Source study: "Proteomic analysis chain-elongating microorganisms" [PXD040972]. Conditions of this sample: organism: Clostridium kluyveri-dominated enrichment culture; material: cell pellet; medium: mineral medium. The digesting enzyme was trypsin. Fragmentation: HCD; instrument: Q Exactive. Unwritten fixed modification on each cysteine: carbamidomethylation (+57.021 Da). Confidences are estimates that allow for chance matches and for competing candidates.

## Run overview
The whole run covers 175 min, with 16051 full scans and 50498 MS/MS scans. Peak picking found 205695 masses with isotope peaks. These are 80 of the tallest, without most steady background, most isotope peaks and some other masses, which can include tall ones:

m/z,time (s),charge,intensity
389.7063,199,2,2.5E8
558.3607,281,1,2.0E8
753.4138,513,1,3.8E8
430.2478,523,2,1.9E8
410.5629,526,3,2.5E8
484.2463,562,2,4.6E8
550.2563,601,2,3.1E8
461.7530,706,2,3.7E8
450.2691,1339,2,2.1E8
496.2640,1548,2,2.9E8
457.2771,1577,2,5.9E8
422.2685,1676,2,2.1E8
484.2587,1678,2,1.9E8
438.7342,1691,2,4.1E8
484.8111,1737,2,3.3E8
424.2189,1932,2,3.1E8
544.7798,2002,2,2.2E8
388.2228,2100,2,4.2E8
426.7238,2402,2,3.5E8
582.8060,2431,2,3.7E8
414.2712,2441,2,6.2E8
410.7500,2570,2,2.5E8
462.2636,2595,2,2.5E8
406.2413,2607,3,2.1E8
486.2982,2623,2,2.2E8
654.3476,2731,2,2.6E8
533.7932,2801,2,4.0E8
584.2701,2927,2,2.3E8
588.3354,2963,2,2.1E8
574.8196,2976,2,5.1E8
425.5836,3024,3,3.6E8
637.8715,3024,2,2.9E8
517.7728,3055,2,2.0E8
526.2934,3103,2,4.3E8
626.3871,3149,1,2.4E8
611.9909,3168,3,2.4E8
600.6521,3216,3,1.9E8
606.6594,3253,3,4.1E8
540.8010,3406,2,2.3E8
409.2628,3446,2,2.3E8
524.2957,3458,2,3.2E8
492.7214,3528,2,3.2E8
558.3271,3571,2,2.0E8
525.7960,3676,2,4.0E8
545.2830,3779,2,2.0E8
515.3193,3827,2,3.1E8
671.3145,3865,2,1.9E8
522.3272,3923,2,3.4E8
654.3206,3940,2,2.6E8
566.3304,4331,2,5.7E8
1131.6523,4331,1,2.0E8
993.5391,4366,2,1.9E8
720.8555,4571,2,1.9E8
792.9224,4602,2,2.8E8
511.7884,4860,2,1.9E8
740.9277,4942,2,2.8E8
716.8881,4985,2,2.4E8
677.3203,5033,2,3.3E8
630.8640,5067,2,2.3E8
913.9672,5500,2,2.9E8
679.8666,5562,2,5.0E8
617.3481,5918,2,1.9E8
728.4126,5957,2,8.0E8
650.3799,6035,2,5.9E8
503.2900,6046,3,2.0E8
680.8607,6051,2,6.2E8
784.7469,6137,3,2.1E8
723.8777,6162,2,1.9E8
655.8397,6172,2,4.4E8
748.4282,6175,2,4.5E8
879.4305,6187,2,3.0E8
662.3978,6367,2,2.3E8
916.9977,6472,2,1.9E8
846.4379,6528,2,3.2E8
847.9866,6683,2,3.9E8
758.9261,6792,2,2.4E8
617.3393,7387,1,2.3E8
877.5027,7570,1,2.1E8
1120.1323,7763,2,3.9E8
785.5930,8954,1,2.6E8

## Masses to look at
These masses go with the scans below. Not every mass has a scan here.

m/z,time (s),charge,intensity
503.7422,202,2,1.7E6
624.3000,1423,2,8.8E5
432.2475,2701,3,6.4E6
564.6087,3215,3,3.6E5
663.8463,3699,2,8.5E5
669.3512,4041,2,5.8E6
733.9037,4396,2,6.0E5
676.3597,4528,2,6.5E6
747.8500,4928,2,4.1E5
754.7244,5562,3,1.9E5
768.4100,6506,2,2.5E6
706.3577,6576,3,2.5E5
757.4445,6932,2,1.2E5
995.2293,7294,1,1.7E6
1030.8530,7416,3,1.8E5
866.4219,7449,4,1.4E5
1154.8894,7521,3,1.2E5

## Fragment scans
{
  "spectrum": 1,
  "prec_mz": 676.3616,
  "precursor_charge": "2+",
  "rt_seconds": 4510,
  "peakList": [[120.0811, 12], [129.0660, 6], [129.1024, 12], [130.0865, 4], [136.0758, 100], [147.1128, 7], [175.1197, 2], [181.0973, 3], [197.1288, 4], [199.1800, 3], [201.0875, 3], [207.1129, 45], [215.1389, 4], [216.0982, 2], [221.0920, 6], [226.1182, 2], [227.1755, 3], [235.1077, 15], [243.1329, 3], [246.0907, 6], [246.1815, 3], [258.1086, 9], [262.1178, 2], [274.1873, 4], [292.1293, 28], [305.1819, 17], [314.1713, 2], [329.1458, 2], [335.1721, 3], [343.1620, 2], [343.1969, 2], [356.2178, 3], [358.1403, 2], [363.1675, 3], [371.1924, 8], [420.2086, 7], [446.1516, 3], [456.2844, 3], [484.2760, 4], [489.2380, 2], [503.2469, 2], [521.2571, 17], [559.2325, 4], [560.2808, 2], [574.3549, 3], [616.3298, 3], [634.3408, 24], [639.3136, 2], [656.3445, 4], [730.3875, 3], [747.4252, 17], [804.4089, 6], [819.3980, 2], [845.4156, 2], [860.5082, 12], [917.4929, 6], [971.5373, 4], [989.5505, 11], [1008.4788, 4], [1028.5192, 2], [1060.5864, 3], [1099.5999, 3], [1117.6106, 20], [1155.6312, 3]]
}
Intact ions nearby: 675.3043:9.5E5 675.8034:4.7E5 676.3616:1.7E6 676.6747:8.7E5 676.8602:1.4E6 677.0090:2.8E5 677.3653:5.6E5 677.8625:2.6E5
Top candidate: unidentified

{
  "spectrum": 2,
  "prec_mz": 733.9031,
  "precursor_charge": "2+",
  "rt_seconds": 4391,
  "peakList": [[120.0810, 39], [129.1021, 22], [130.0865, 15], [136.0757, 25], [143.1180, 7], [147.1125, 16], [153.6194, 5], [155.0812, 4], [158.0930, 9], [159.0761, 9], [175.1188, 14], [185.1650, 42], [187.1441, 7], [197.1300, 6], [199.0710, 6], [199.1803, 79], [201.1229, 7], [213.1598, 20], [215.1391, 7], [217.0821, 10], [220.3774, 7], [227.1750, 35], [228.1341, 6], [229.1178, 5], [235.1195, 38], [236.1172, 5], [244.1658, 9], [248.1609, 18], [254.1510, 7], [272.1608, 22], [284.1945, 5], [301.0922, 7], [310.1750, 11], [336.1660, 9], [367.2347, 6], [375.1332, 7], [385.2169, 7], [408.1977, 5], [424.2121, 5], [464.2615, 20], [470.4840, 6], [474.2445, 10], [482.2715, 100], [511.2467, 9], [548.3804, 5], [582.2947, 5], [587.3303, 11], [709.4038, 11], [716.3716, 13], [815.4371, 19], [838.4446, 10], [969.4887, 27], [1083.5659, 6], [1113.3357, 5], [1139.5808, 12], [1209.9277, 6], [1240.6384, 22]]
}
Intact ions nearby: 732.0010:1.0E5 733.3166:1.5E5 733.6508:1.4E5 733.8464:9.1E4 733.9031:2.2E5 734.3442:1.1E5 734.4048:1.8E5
Top candidate: LITGLMENIPHTK
Confidence: 0.99
Identified fragments:
y1-18 129.1021
y1-17 130.0865
y1 147.1125
internal-TG 159.0761
internal-IT-28 187.1441
internal-IT-18 197.1300
a2 199.1803
internal-IT 215.1391
b2 227.1750
internal-NI 228.1341
internal-PH 235.1195
y2 248.1609
internal-ITG-18 254.1510
internal-ITG 272.1608
internal-PHT 336.1660
b4-18 367.2347
internal-MEN 375.1332
y3 385.2169
y4-18 464.2615
y4 482.2715
y6 709.4038
y7 838.4446
y8 969.4887
y10 1139.5808
y11 1240.6384

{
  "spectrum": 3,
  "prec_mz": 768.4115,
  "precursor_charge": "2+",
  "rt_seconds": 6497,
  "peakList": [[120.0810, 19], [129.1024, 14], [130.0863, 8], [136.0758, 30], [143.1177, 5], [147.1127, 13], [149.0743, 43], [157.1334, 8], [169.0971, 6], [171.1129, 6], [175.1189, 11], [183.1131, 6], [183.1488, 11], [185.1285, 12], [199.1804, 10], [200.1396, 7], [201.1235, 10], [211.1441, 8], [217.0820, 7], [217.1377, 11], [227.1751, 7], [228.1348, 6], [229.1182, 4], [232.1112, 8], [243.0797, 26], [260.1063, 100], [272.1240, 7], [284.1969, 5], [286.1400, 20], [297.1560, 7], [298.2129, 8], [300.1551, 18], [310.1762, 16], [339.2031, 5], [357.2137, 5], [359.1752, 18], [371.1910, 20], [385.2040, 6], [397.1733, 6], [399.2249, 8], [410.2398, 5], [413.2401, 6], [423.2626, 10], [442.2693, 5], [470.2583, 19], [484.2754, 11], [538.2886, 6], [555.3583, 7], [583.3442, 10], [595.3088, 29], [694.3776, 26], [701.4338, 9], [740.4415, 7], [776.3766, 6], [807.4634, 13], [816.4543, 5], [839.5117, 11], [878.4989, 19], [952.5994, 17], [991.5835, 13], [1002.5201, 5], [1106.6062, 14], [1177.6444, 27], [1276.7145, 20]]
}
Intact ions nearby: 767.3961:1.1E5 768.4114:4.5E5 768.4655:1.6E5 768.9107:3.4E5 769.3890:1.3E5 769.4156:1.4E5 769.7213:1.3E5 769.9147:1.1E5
Top candidate: MQVADLAIVGDLYK
Confidence: 0.99
Identified fragments:
y1-18 129.1024
y1-17 130.0863
Imm-Y 136.0758
internal-VA-28 143.1177
y1 147.1127
internal-LA-28 157.1334
internal-VA 171.1129
internal-LA 185.1285
internal-QV-28 200.1396
internal-DL-28 201.1235
internal-QV 228.1348
internal-DL 229.1182
a2 232.1112
b2-17 243.0797
b2 260.1063
internal-VGD 272.1240
internal-AIV 284.1969
internal-VAD 286.1400
internal-LAI 298.2129
internal-ADL 300.1551
y2 310.1762
b3 359.1752
internal-ADLA 371.1910
internal-VADL 399.2249
internal-DLAI 413.2401
y3 423.2626
y4 538.2886
y5 595.3088
y6 694.3776
y7 807.4634
y8 878.4989
y9 991.5835
y10 1106.6062
y11 1177.6444
y12 1276.7145

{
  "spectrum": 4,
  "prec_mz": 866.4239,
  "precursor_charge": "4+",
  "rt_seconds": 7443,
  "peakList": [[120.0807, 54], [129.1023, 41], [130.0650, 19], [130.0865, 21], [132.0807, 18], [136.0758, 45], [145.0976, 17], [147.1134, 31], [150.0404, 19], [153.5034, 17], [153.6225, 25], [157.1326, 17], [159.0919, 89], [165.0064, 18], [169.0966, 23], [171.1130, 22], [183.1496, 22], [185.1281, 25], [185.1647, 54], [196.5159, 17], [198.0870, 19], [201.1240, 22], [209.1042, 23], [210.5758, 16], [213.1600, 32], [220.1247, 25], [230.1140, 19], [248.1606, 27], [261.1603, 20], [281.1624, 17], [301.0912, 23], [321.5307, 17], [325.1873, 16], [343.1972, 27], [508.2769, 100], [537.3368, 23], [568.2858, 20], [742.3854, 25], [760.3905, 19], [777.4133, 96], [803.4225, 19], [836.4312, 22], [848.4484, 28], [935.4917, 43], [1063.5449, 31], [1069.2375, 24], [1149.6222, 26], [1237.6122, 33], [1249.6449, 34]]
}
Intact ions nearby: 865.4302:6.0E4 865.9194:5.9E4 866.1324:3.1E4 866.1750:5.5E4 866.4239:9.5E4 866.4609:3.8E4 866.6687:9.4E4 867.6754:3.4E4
Top candidate: LVTQLFGDTMMIANATGCSSIWGASAPATPYTK isolated at M+2
Confidence: 0.85
Identified fragments:
Imm-F 120.0807
y1-18 129.1023
y1-17 130.0865
Imm-Y 136.0758
y1 147.1134
internal-IA-28 157.1326
Imm-W 159.0919
internal-AP 169.0966
internal-IA 185.1281
a2 185.1647
internal-VT 201.1240
b2 213.1600
internal-TQ 230.1140
y2 248.1606
internal-LF 261.1603
internal-TQL-18 325.1873
internal-TQL 343.1972
y4 508.2769
b5-18 537.3368
y7-17 760.3905
y7 777.4133
y8 848.4484
y9 935.4917
y11 1063.5449
b11 1237.6122

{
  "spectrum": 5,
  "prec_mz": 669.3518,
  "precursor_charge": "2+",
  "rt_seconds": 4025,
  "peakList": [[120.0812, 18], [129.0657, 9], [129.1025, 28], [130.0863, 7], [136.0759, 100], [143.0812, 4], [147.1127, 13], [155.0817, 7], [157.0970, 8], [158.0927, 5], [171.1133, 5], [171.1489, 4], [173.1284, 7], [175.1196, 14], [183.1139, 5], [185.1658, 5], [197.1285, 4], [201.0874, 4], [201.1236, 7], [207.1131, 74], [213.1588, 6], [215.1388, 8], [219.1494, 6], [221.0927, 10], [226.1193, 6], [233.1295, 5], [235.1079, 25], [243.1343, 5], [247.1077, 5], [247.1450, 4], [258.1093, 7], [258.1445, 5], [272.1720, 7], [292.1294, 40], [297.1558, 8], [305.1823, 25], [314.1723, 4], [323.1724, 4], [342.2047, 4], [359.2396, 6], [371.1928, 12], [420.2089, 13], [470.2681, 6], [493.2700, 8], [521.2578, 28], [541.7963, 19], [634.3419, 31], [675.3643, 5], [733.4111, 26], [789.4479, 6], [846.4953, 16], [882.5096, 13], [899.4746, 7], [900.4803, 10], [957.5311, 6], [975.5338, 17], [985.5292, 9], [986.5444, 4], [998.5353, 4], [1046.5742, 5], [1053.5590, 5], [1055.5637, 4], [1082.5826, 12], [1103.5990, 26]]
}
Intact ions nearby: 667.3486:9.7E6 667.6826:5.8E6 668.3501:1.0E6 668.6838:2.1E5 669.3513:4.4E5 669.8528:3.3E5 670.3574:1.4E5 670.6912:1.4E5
Top candidate: AYGAELVLTDGTK
Confidence: 0.99
Identified fragments:
internal-GA 129.0657
y1-18 129.1025
y1-17 130.0863
Imm-Y 136.0759
y1 147.1127
internal-LV-28 185.1658
internal-LT-18 197.1285
internal-AE 201.0874
a2 207.1131
internal-LV 213.1588
internal-LT 215.1388
internal-YG 221.0927
b2 235.1079
internal-EL 243.1343
internal-GAE 258.1093
b3 292.1294
y3 305.1823
internal-AEL 314.1723
internal-ELV 342.2047
internal-GAEL 371.1928
y4 420.2089
y5 521.2578
y6 634.3419
y7 733.4111
y8 846.4953
b9-18 900.4803
y9-18 957.5311
y9 975.5338
y10 1046.5742
y11 1103.5990

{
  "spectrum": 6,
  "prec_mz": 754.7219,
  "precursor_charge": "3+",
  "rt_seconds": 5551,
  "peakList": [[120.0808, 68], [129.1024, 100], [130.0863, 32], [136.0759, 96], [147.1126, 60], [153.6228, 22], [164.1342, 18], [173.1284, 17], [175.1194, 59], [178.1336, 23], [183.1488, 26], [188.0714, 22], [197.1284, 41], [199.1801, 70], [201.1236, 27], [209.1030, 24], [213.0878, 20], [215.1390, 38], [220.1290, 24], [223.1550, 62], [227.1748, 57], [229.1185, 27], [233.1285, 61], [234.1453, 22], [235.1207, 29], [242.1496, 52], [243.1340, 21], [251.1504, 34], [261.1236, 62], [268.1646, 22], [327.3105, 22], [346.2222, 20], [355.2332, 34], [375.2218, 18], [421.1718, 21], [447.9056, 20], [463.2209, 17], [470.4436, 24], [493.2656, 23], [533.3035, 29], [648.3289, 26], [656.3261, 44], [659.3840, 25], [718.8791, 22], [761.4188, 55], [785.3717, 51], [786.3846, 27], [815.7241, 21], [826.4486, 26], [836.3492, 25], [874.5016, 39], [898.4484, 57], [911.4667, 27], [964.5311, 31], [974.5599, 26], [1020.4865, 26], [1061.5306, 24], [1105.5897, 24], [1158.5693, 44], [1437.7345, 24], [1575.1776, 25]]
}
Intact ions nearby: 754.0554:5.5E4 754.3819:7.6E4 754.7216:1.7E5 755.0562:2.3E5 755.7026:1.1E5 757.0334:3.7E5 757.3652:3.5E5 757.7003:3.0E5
Top candidate: KVYEQLIETPYIEYSATSK
Confidence: 0.99
Identified fragments:
y1-18 129.1024
y1-17 130.0863
Imm-Y 136.0759
y1 147.1126
y2 234.1453
internal-QLI 355.2332
internal-YEQ 421.1718
y5 493.2656
b5 648.3289
y6 656.3261
b6 761.4188
y7 785.3717
b7 874.5016
y8 898.4484
y9 1061.5306
y10 1158.5693

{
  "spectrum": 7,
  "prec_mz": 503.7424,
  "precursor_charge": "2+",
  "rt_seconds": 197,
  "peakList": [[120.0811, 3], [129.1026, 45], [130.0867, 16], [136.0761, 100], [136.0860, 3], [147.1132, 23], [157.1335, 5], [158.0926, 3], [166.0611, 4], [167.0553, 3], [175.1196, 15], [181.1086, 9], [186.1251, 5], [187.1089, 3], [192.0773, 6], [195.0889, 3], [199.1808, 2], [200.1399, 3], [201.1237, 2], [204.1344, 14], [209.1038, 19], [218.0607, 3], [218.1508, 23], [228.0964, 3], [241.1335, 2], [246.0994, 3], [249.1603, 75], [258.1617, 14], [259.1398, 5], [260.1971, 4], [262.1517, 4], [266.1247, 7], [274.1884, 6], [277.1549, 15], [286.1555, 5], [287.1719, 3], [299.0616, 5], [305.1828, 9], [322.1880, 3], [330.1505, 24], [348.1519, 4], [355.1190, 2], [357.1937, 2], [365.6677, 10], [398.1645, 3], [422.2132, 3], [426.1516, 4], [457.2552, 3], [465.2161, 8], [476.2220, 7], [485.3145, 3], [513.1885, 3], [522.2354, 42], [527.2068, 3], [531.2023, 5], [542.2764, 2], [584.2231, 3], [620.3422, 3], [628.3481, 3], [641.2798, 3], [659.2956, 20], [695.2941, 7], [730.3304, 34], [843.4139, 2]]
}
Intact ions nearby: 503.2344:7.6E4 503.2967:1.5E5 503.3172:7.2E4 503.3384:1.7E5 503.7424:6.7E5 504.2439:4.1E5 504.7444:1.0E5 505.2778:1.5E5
Top candidate: YIAHGCTGK
Confidence: 0.99
Identified fragments:
y1-18 129.1026
y1-17 130.0867
Imm-Y 136.0761
y1 147.1132
internal-AH-28 181.1086
y2-18 186.1251
y2-17 187.1089
internal-HG 195.0889
y2 204.1344
internal-AH 209.1038
internal-GC 218.0607
a2 249.1603
internal-AHG 266.1247
b2 277.1549
y3-18 287.1719
y3 305.1828
internal-IAH 322.1880
y6^2+ 330.1505
internal-HGC 355.1190
y7^2+ 365.6677
y8^2+ 422.2132
y4 465.2161
y5 522.2354
b5 542.2764
y6-18 641.2798
y6 659.2956
y7 730.3304
y8 843.4139

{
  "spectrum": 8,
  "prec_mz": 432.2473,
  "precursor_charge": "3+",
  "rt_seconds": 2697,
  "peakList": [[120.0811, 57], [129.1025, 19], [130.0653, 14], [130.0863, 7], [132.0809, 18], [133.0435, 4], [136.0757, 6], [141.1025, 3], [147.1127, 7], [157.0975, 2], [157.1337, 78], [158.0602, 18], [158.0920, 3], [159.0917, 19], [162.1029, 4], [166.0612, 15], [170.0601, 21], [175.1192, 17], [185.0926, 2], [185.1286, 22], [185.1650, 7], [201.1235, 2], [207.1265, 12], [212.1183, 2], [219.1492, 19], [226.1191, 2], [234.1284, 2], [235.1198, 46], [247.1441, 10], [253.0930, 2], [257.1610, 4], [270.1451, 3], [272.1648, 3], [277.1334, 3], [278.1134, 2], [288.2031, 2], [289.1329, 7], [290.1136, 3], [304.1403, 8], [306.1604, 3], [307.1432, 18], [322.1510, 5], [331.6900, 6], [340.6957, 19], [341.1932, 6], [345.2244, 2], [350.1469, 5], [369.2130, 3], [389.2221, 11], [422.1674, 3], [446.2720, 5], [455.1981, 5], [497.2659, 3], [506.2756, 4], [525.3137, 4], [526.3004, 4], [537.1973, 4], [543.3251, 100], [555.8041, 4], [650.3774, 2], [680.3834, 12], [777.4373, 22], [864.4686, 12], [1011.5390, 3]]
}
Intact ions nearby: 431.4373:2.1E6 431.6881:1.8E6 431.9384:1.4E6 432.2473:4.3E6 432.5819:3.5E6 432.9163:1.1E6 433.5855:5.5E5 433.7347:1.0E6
Top candidate: AIVFSPHPTAVR
Confidence: 0.99
Identified fragments:
Imm-F 120.0811
internal-SP-28 157.0975
a2 157.1337
y1-17 158.0920
y1 175.1192
internal-SP 185.0926
b2 185.1286
internal-VF-28 219.1492
internal-PH 235.1198
internal-VF 247.1441
y2-17 257.1610
internal-PTA 270.1451
y5^2+ 272.1648
internal-SPH-18 304.1403
internal-SPH 322.1510
y6-18^2+ 331.6900
y6^2+ 340.6957
y3 345.2244
internal-PTAV 369.2130
y7^2+ 389.2221
y4 446.2720
y9-18^2+ 497.2659
y9^2+ 506.2756
y5-18 525.3137
y5-17 526.3004
y5 543.3251
y10^2+ 555.8041
y6 680.3834
y7 777.4373
y8 864.4686
y9 1011.5390

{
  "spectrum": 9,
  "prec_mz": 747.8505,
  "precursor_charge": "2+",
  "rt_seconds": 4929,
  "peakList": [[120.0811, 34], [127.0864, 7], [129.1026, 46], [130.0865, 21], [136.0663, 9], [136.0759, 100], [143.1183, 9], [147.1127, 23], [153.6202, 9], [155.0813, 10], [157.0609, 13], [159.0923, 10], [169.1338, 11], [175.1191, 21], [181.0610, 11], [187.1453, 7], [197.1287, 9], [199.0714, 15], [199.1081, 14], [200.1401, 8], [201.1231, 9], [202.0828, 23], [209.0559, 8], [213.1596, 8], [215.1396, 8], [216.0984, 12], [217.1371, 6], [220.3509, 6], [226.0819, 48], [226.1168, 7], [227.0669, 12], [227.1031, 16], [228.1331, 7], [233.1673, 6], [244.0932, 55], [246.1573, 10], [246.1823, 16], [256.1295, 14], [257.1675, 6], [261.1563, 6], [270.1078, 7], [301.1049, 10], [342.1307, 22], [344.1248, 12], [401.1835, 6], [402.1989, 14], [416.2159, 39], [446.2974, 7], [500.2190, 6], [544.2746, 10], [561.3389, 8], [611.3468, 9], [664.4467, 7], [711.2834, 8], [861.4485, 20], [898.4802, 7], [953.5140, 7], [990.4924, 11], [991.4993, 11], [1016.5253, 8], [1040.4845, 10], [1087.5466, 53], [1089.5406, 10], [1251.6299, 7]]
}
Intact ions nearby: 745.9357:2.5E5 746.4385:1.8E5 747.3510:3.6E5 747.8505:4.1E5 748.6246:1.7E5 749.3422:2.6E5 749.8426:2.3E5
Top candidate: ENYPEDWNSIVK isolated at M+1
Confidence: 0.99
Identified fragments:
y1-18 129.1026
y1-17 130.0865
Imm-Y 136.0759
y1 147.1127
Imm-W 159.0923
internal-PE-28 199.1081
internal-SI 201.1231
internal-NS 202.0828
internal-IV 213.1596
a2 216.0984
b2-18 226.0819
b2-17 227.0669
internal-PE 227.1031
b2 244.0932
y2 246.1823
internal-PED 342.1307
y4 446.2974
y9^2+ 544.2746
y7 861.4485
y8 990.4924
y8 13C 991.4993
y9 1087.5466

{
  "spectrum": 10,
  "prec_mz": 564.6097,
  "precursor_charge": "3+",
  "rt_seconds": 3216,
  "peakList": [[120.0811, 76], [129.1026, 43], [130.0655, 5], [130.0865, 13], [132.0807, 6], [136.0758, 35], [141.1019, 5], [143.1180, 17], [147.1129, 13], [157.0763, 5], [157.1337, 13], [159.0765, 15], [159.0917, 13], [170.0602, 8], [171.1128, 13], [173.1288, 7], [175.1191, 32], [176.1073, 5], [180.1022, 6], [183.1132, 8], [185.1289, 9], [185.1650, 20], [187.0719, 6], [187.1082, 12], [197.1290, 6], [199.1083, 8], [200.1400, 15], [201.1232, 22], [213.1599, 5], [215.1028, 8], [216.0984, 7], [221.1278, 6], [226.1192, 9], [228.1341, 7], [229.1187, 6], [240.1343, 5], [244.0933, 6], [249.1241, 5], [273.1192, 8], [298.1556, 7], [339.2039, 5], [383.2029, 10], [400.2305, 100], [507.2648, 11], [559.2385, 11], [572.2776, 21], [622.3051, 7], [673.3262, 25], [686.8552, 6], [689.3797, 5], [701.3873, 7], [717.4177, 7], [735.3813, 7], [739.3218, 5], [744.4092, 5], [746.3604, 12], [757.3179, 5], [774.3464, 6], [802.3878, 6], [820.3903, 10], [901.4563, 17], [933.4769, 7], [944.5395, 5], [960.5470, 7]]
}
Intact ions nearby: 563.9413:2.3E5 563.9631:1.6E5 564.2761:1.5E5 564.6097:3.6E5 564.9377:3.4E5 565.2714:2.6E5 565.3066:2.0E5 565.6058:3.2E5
Top candidate: KEN[+0.9840]GEPTPTLDQFGR isolated at M+2
Confidence: 0.65
Identified fragments:
Imm-F 120.0811
y1 175.1191
b2-18 240.1343
y4 507.2648
b5 559.2385
y5 622.3051
y6 735.3813
b7-18 739.3218
y8 933.4769

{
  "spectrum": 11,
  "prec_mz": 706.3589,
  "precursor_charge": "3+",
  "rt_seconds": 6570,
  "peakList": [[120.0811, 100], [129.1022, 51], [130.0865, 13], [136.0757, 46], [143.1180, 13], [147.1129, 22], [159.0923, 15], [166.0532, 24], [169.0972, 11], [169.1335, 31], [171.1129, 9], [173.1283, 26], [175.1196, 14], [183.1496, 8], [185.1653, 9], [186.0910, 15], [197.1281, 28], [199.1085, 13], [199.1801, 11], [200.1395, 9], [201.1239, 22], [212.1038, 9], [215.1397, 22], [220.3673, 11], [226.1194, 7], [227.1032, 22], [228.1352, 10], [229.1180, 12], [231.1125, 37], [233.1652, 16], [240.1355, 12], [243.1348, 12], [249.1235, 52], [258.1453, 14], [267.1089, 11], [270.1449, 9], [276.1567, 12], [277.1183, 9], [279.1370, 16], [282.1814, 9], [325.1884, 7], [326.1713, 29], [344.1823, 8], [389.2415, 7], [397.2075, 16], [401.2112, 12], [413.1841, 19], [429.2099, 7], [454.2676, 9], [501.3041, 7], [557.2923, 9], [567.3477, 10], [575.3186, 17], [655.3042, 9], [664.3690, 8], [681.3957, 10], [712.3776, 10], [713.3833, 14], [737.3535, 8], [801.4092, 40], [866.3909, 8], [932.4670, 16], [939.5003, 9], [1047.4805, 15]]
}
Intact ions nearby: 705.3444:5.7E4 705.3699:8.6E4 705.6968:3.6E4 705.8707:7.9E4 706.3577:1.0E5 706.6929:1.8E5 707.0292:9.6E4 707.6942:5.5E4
Top candidate: EFPVKEINIDMPEWIEK
Confidence: 0.99
Identified fragments:
Imm-F 120.0811
y1-18 129.1022
y1-17 130.0865
y1 147.1129
Imm-W 159.0923
a2 249.1235
y2-18 258.1453
y2 276.1567
b2 277.1183
y3 389.2415
y6^2+ 401.2112
internal-PEW 413.1841
internal-PVKE 454.2676
internal-PVKEI 567.3477
y4 575.3186
internal-PEWIE 655.3042
internal-PVKEIN 681.3957
y6 801.4092
b8-18 939.5003
y8 1047.4805

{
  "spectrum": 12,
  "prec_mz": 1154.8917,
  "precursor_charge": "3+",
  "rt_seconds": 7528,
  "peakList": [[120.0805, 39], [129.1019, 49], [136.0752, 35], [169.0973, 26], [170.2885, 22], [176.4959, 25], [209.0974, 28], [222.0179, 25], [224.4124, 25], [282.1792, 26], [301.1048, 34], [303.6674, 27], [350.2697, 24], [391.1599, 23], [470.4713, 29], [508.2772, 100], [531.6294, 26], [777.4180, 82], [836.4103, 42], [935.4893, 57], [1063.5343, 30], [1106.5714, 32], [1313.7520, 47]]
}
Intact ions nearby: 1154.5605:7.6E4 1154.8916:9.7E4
Top candidate: LVTQLFGDTMMIANATGCSSIWGASAPATPYTK isolated at M+2
Confidence: 0.55
Identified fragments:
Imm-F 120.0805
y1-18 129.1019
Imm-Y 136.0752
internal-AP 169.0973
y4 508.2772
y7 777.4180
y9 935.4893
y11 1063.5343
b10 1106.5714

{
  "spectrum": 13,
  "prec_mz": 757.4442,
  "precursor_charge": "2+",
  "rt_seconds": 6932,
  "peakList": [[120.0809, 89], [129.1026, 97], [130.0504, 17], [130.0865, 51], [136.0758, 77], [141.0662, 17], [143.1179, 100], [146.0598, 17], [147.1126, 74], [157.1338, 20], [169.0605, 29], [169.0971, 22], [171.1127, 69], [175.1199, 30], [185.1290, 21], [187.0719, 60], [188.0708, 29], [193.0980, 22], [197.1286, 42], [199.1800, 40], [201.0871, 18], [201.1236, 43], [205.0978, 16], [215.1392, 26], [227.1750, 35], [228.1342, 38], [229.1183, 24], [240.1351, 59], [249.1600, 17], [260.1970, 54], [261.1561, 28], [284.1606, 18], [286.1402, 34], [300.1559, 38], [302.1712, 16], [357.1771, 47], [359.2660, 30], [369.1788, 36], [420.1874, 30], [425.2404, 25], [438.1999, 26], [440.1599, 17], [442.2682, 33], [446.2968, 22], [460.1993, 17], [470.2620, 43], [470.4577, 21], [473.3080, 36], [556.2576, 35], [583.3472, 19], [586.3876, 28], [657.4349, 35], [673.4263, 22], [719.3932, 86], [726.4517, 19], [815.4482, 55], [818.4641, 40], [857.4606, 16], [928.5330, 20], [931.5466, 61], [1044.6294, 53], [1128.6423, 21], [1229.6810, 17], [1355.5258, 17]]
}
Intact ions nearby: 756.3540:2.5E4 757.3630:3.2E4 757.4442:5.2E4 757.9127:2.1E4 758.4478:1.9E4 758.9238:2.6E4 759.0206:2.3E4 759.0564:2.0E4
Top candidate: GIADIILVGSESVIK
Confidence: 0.99
Identified fragments:
y1-18 129.1026
y1-17 130.0865
a2 143.1179
y1 147.1126
b2 171.1127
y2 260.1970
internal-IAD 300.1559
b4 357.1771
y3 359.2660
a5 442.2682
y4 446.2968
b5 470.2620
b6 583.3472
y7 719.3932
y8 818.4641
y9 931.5466
y10 1044.6294

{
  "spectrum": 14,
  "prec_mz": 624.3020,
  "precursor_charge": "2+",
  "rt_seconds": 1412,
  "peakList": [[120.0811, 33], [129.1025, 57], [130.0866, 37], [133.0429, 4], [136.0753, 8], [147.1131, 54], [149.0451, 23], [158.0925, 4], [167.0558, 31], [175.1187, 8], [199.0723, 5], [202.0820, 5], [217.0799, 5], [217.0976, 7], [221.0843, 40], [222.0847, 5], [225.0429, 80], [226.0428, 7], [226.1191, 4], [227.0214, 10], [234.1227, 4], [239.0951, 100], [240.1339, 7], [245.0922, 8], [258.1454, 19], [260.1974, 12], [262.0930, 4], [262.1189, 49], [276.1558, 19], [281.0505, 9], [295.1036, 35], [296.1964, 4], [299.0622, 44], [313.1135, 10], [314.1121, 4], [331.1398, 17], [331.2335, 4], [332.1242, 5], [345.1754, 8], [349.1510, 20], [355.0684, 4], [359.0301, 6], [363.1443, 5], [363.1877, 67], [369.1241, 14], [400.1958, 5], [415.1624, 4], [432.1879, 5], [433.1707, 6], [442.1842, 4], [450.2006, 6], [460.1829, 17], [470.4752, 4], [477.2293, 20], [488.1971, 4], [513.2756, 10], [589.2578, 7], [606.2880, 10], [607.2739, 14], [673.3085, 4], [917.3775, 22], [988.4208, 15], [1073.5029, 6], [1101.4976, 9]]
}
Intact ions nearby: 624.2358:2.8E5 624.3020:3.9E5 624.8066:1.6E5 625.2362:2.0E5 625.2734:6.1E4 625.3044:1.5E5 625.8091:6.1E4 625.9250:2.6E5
Top candidate: RNEICEDALK
Confidence: 0.90
Identified fragments:
y1-18 129.1025
y1-17 130.0866
Imm-C(cam) 133.0429
y1 147.1131
y2 260.1974
y3 331.2335
b3 400.1958
b4 513.2756
b5 673.3085
b7 917.3775
b8 988.4208
y9-18 1073.5029
b9 1101.4976

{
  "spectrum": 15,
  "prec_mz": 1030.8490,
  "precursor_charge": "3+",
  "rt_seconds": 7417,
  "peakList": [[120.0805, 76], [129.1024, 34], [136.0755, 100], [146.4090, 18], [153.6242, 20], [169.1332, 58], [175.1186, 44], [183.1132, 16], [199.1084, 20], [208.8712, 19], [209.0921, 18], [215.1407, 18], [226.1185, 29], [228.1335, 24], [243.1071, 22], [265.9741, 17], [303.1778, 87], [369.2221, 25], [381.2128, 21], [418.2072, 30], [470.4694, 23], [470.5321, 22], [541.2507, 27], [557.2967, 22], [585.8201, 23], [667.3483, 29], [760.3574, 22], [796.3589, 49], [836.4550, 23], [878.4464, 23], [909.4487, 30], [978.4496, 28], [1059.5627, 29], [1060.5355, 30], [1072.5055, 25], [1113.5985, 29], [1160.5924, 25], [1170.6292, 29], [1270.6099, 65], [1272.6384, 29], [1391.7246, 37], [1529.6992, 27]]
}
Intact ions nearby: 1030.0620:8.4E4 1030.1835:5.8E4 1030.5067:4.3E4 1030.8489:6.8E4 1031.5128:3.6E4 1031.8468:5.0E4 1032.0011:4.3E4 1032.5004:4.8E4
Top candidate: no confident match

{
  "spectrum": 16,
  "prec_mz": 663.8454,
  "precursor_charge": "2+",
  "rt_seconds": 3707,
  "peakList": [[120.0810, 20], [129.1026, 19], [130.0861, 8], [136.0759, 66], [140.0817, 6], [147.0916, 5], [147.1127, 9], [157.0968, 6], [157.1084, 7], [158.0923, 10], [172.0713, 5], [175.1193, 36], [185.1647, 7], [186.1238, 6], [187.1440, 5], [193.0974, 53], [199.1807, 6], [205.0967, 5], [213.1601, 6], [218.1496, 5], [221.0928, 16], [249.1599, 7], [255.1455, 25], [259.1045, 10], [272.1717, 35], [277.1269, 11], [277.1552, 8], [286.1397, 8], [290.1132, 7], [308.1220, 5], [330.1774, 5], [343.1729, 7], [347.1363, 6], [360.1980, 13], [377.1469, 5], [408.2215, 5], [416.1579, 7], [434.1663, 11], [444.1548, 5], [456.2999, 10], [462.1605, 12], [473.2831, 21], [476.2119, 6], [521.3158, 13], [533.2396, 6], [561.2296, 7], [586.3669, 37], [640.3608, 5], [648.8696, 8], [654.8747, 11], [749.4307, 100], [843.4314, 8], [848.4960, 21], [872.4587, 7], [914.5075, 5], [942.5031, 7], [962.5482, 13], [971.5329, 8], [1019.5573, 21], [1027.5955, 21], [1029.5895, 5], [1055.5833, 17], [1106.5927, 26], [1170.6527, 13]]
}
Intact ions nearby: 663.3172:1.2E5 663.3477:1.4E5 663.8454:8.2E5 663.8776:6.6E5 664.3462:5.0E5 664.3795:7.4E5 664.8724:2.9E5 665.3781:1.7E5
Top candidate: GYSGNVYIINAR
Confidence: 0.99
Identified fragments:
Imm-Y 136.0759
y1-18 157.1084
y1-17 158.0923
internal-GN 172.0713
y1 175.1193
a2 193.0974
b2 221.0928
internal-YI-28 249.1599
internal-SGN 259.1045
internal-YI 277.1552
b3-18 290.1132
b3 308.1220
y3-17 343.1729
b4-18 347.1363
y3 360.1980
b5-17 462.1605
y4 473.2831
b6-17 561.2296
y5 586.3669
y6 749.4307
y7 848.4960
y8 962.5482
y9 1019.5573
y10 1106.5927

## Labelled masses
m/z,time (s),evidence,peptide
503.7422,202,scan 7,YIAHGCTGK
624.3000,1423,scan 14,RNEICEDALK
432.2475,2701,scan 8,AIVFSPHPTAVR
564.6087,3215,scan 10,KEN[+0.9840]GEPTPTLDQFGR isolated at M+2 (uncertain)
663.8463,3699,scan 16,GYSGNVYIINAR
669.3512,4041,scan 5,AYGAELVLTDGTK
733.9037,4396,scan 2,LITGLMENIPHTK
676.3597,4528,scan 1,not assigned
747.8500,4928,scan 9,ENYPEDWNSIVK isolated at M+1
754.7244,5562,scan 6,KVYEQLIETPYIEYSATSK
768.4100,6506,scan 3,MQVADLAIVGDLYK
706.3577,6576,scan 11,EFPVKEINIDMPEWIEK
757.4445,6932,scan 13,GIADIILVGSESVIK
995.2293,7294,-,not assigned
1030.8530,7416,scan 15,not assigned
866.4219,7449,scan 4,LVTQLFGDTMMIANATGCSSIWGASAPATPYTK isolated at M+2
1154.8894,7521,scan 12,LVTQLFGDTMMIANATGCSSIWGASAPATPYTK isolated at M+2 (uncertain)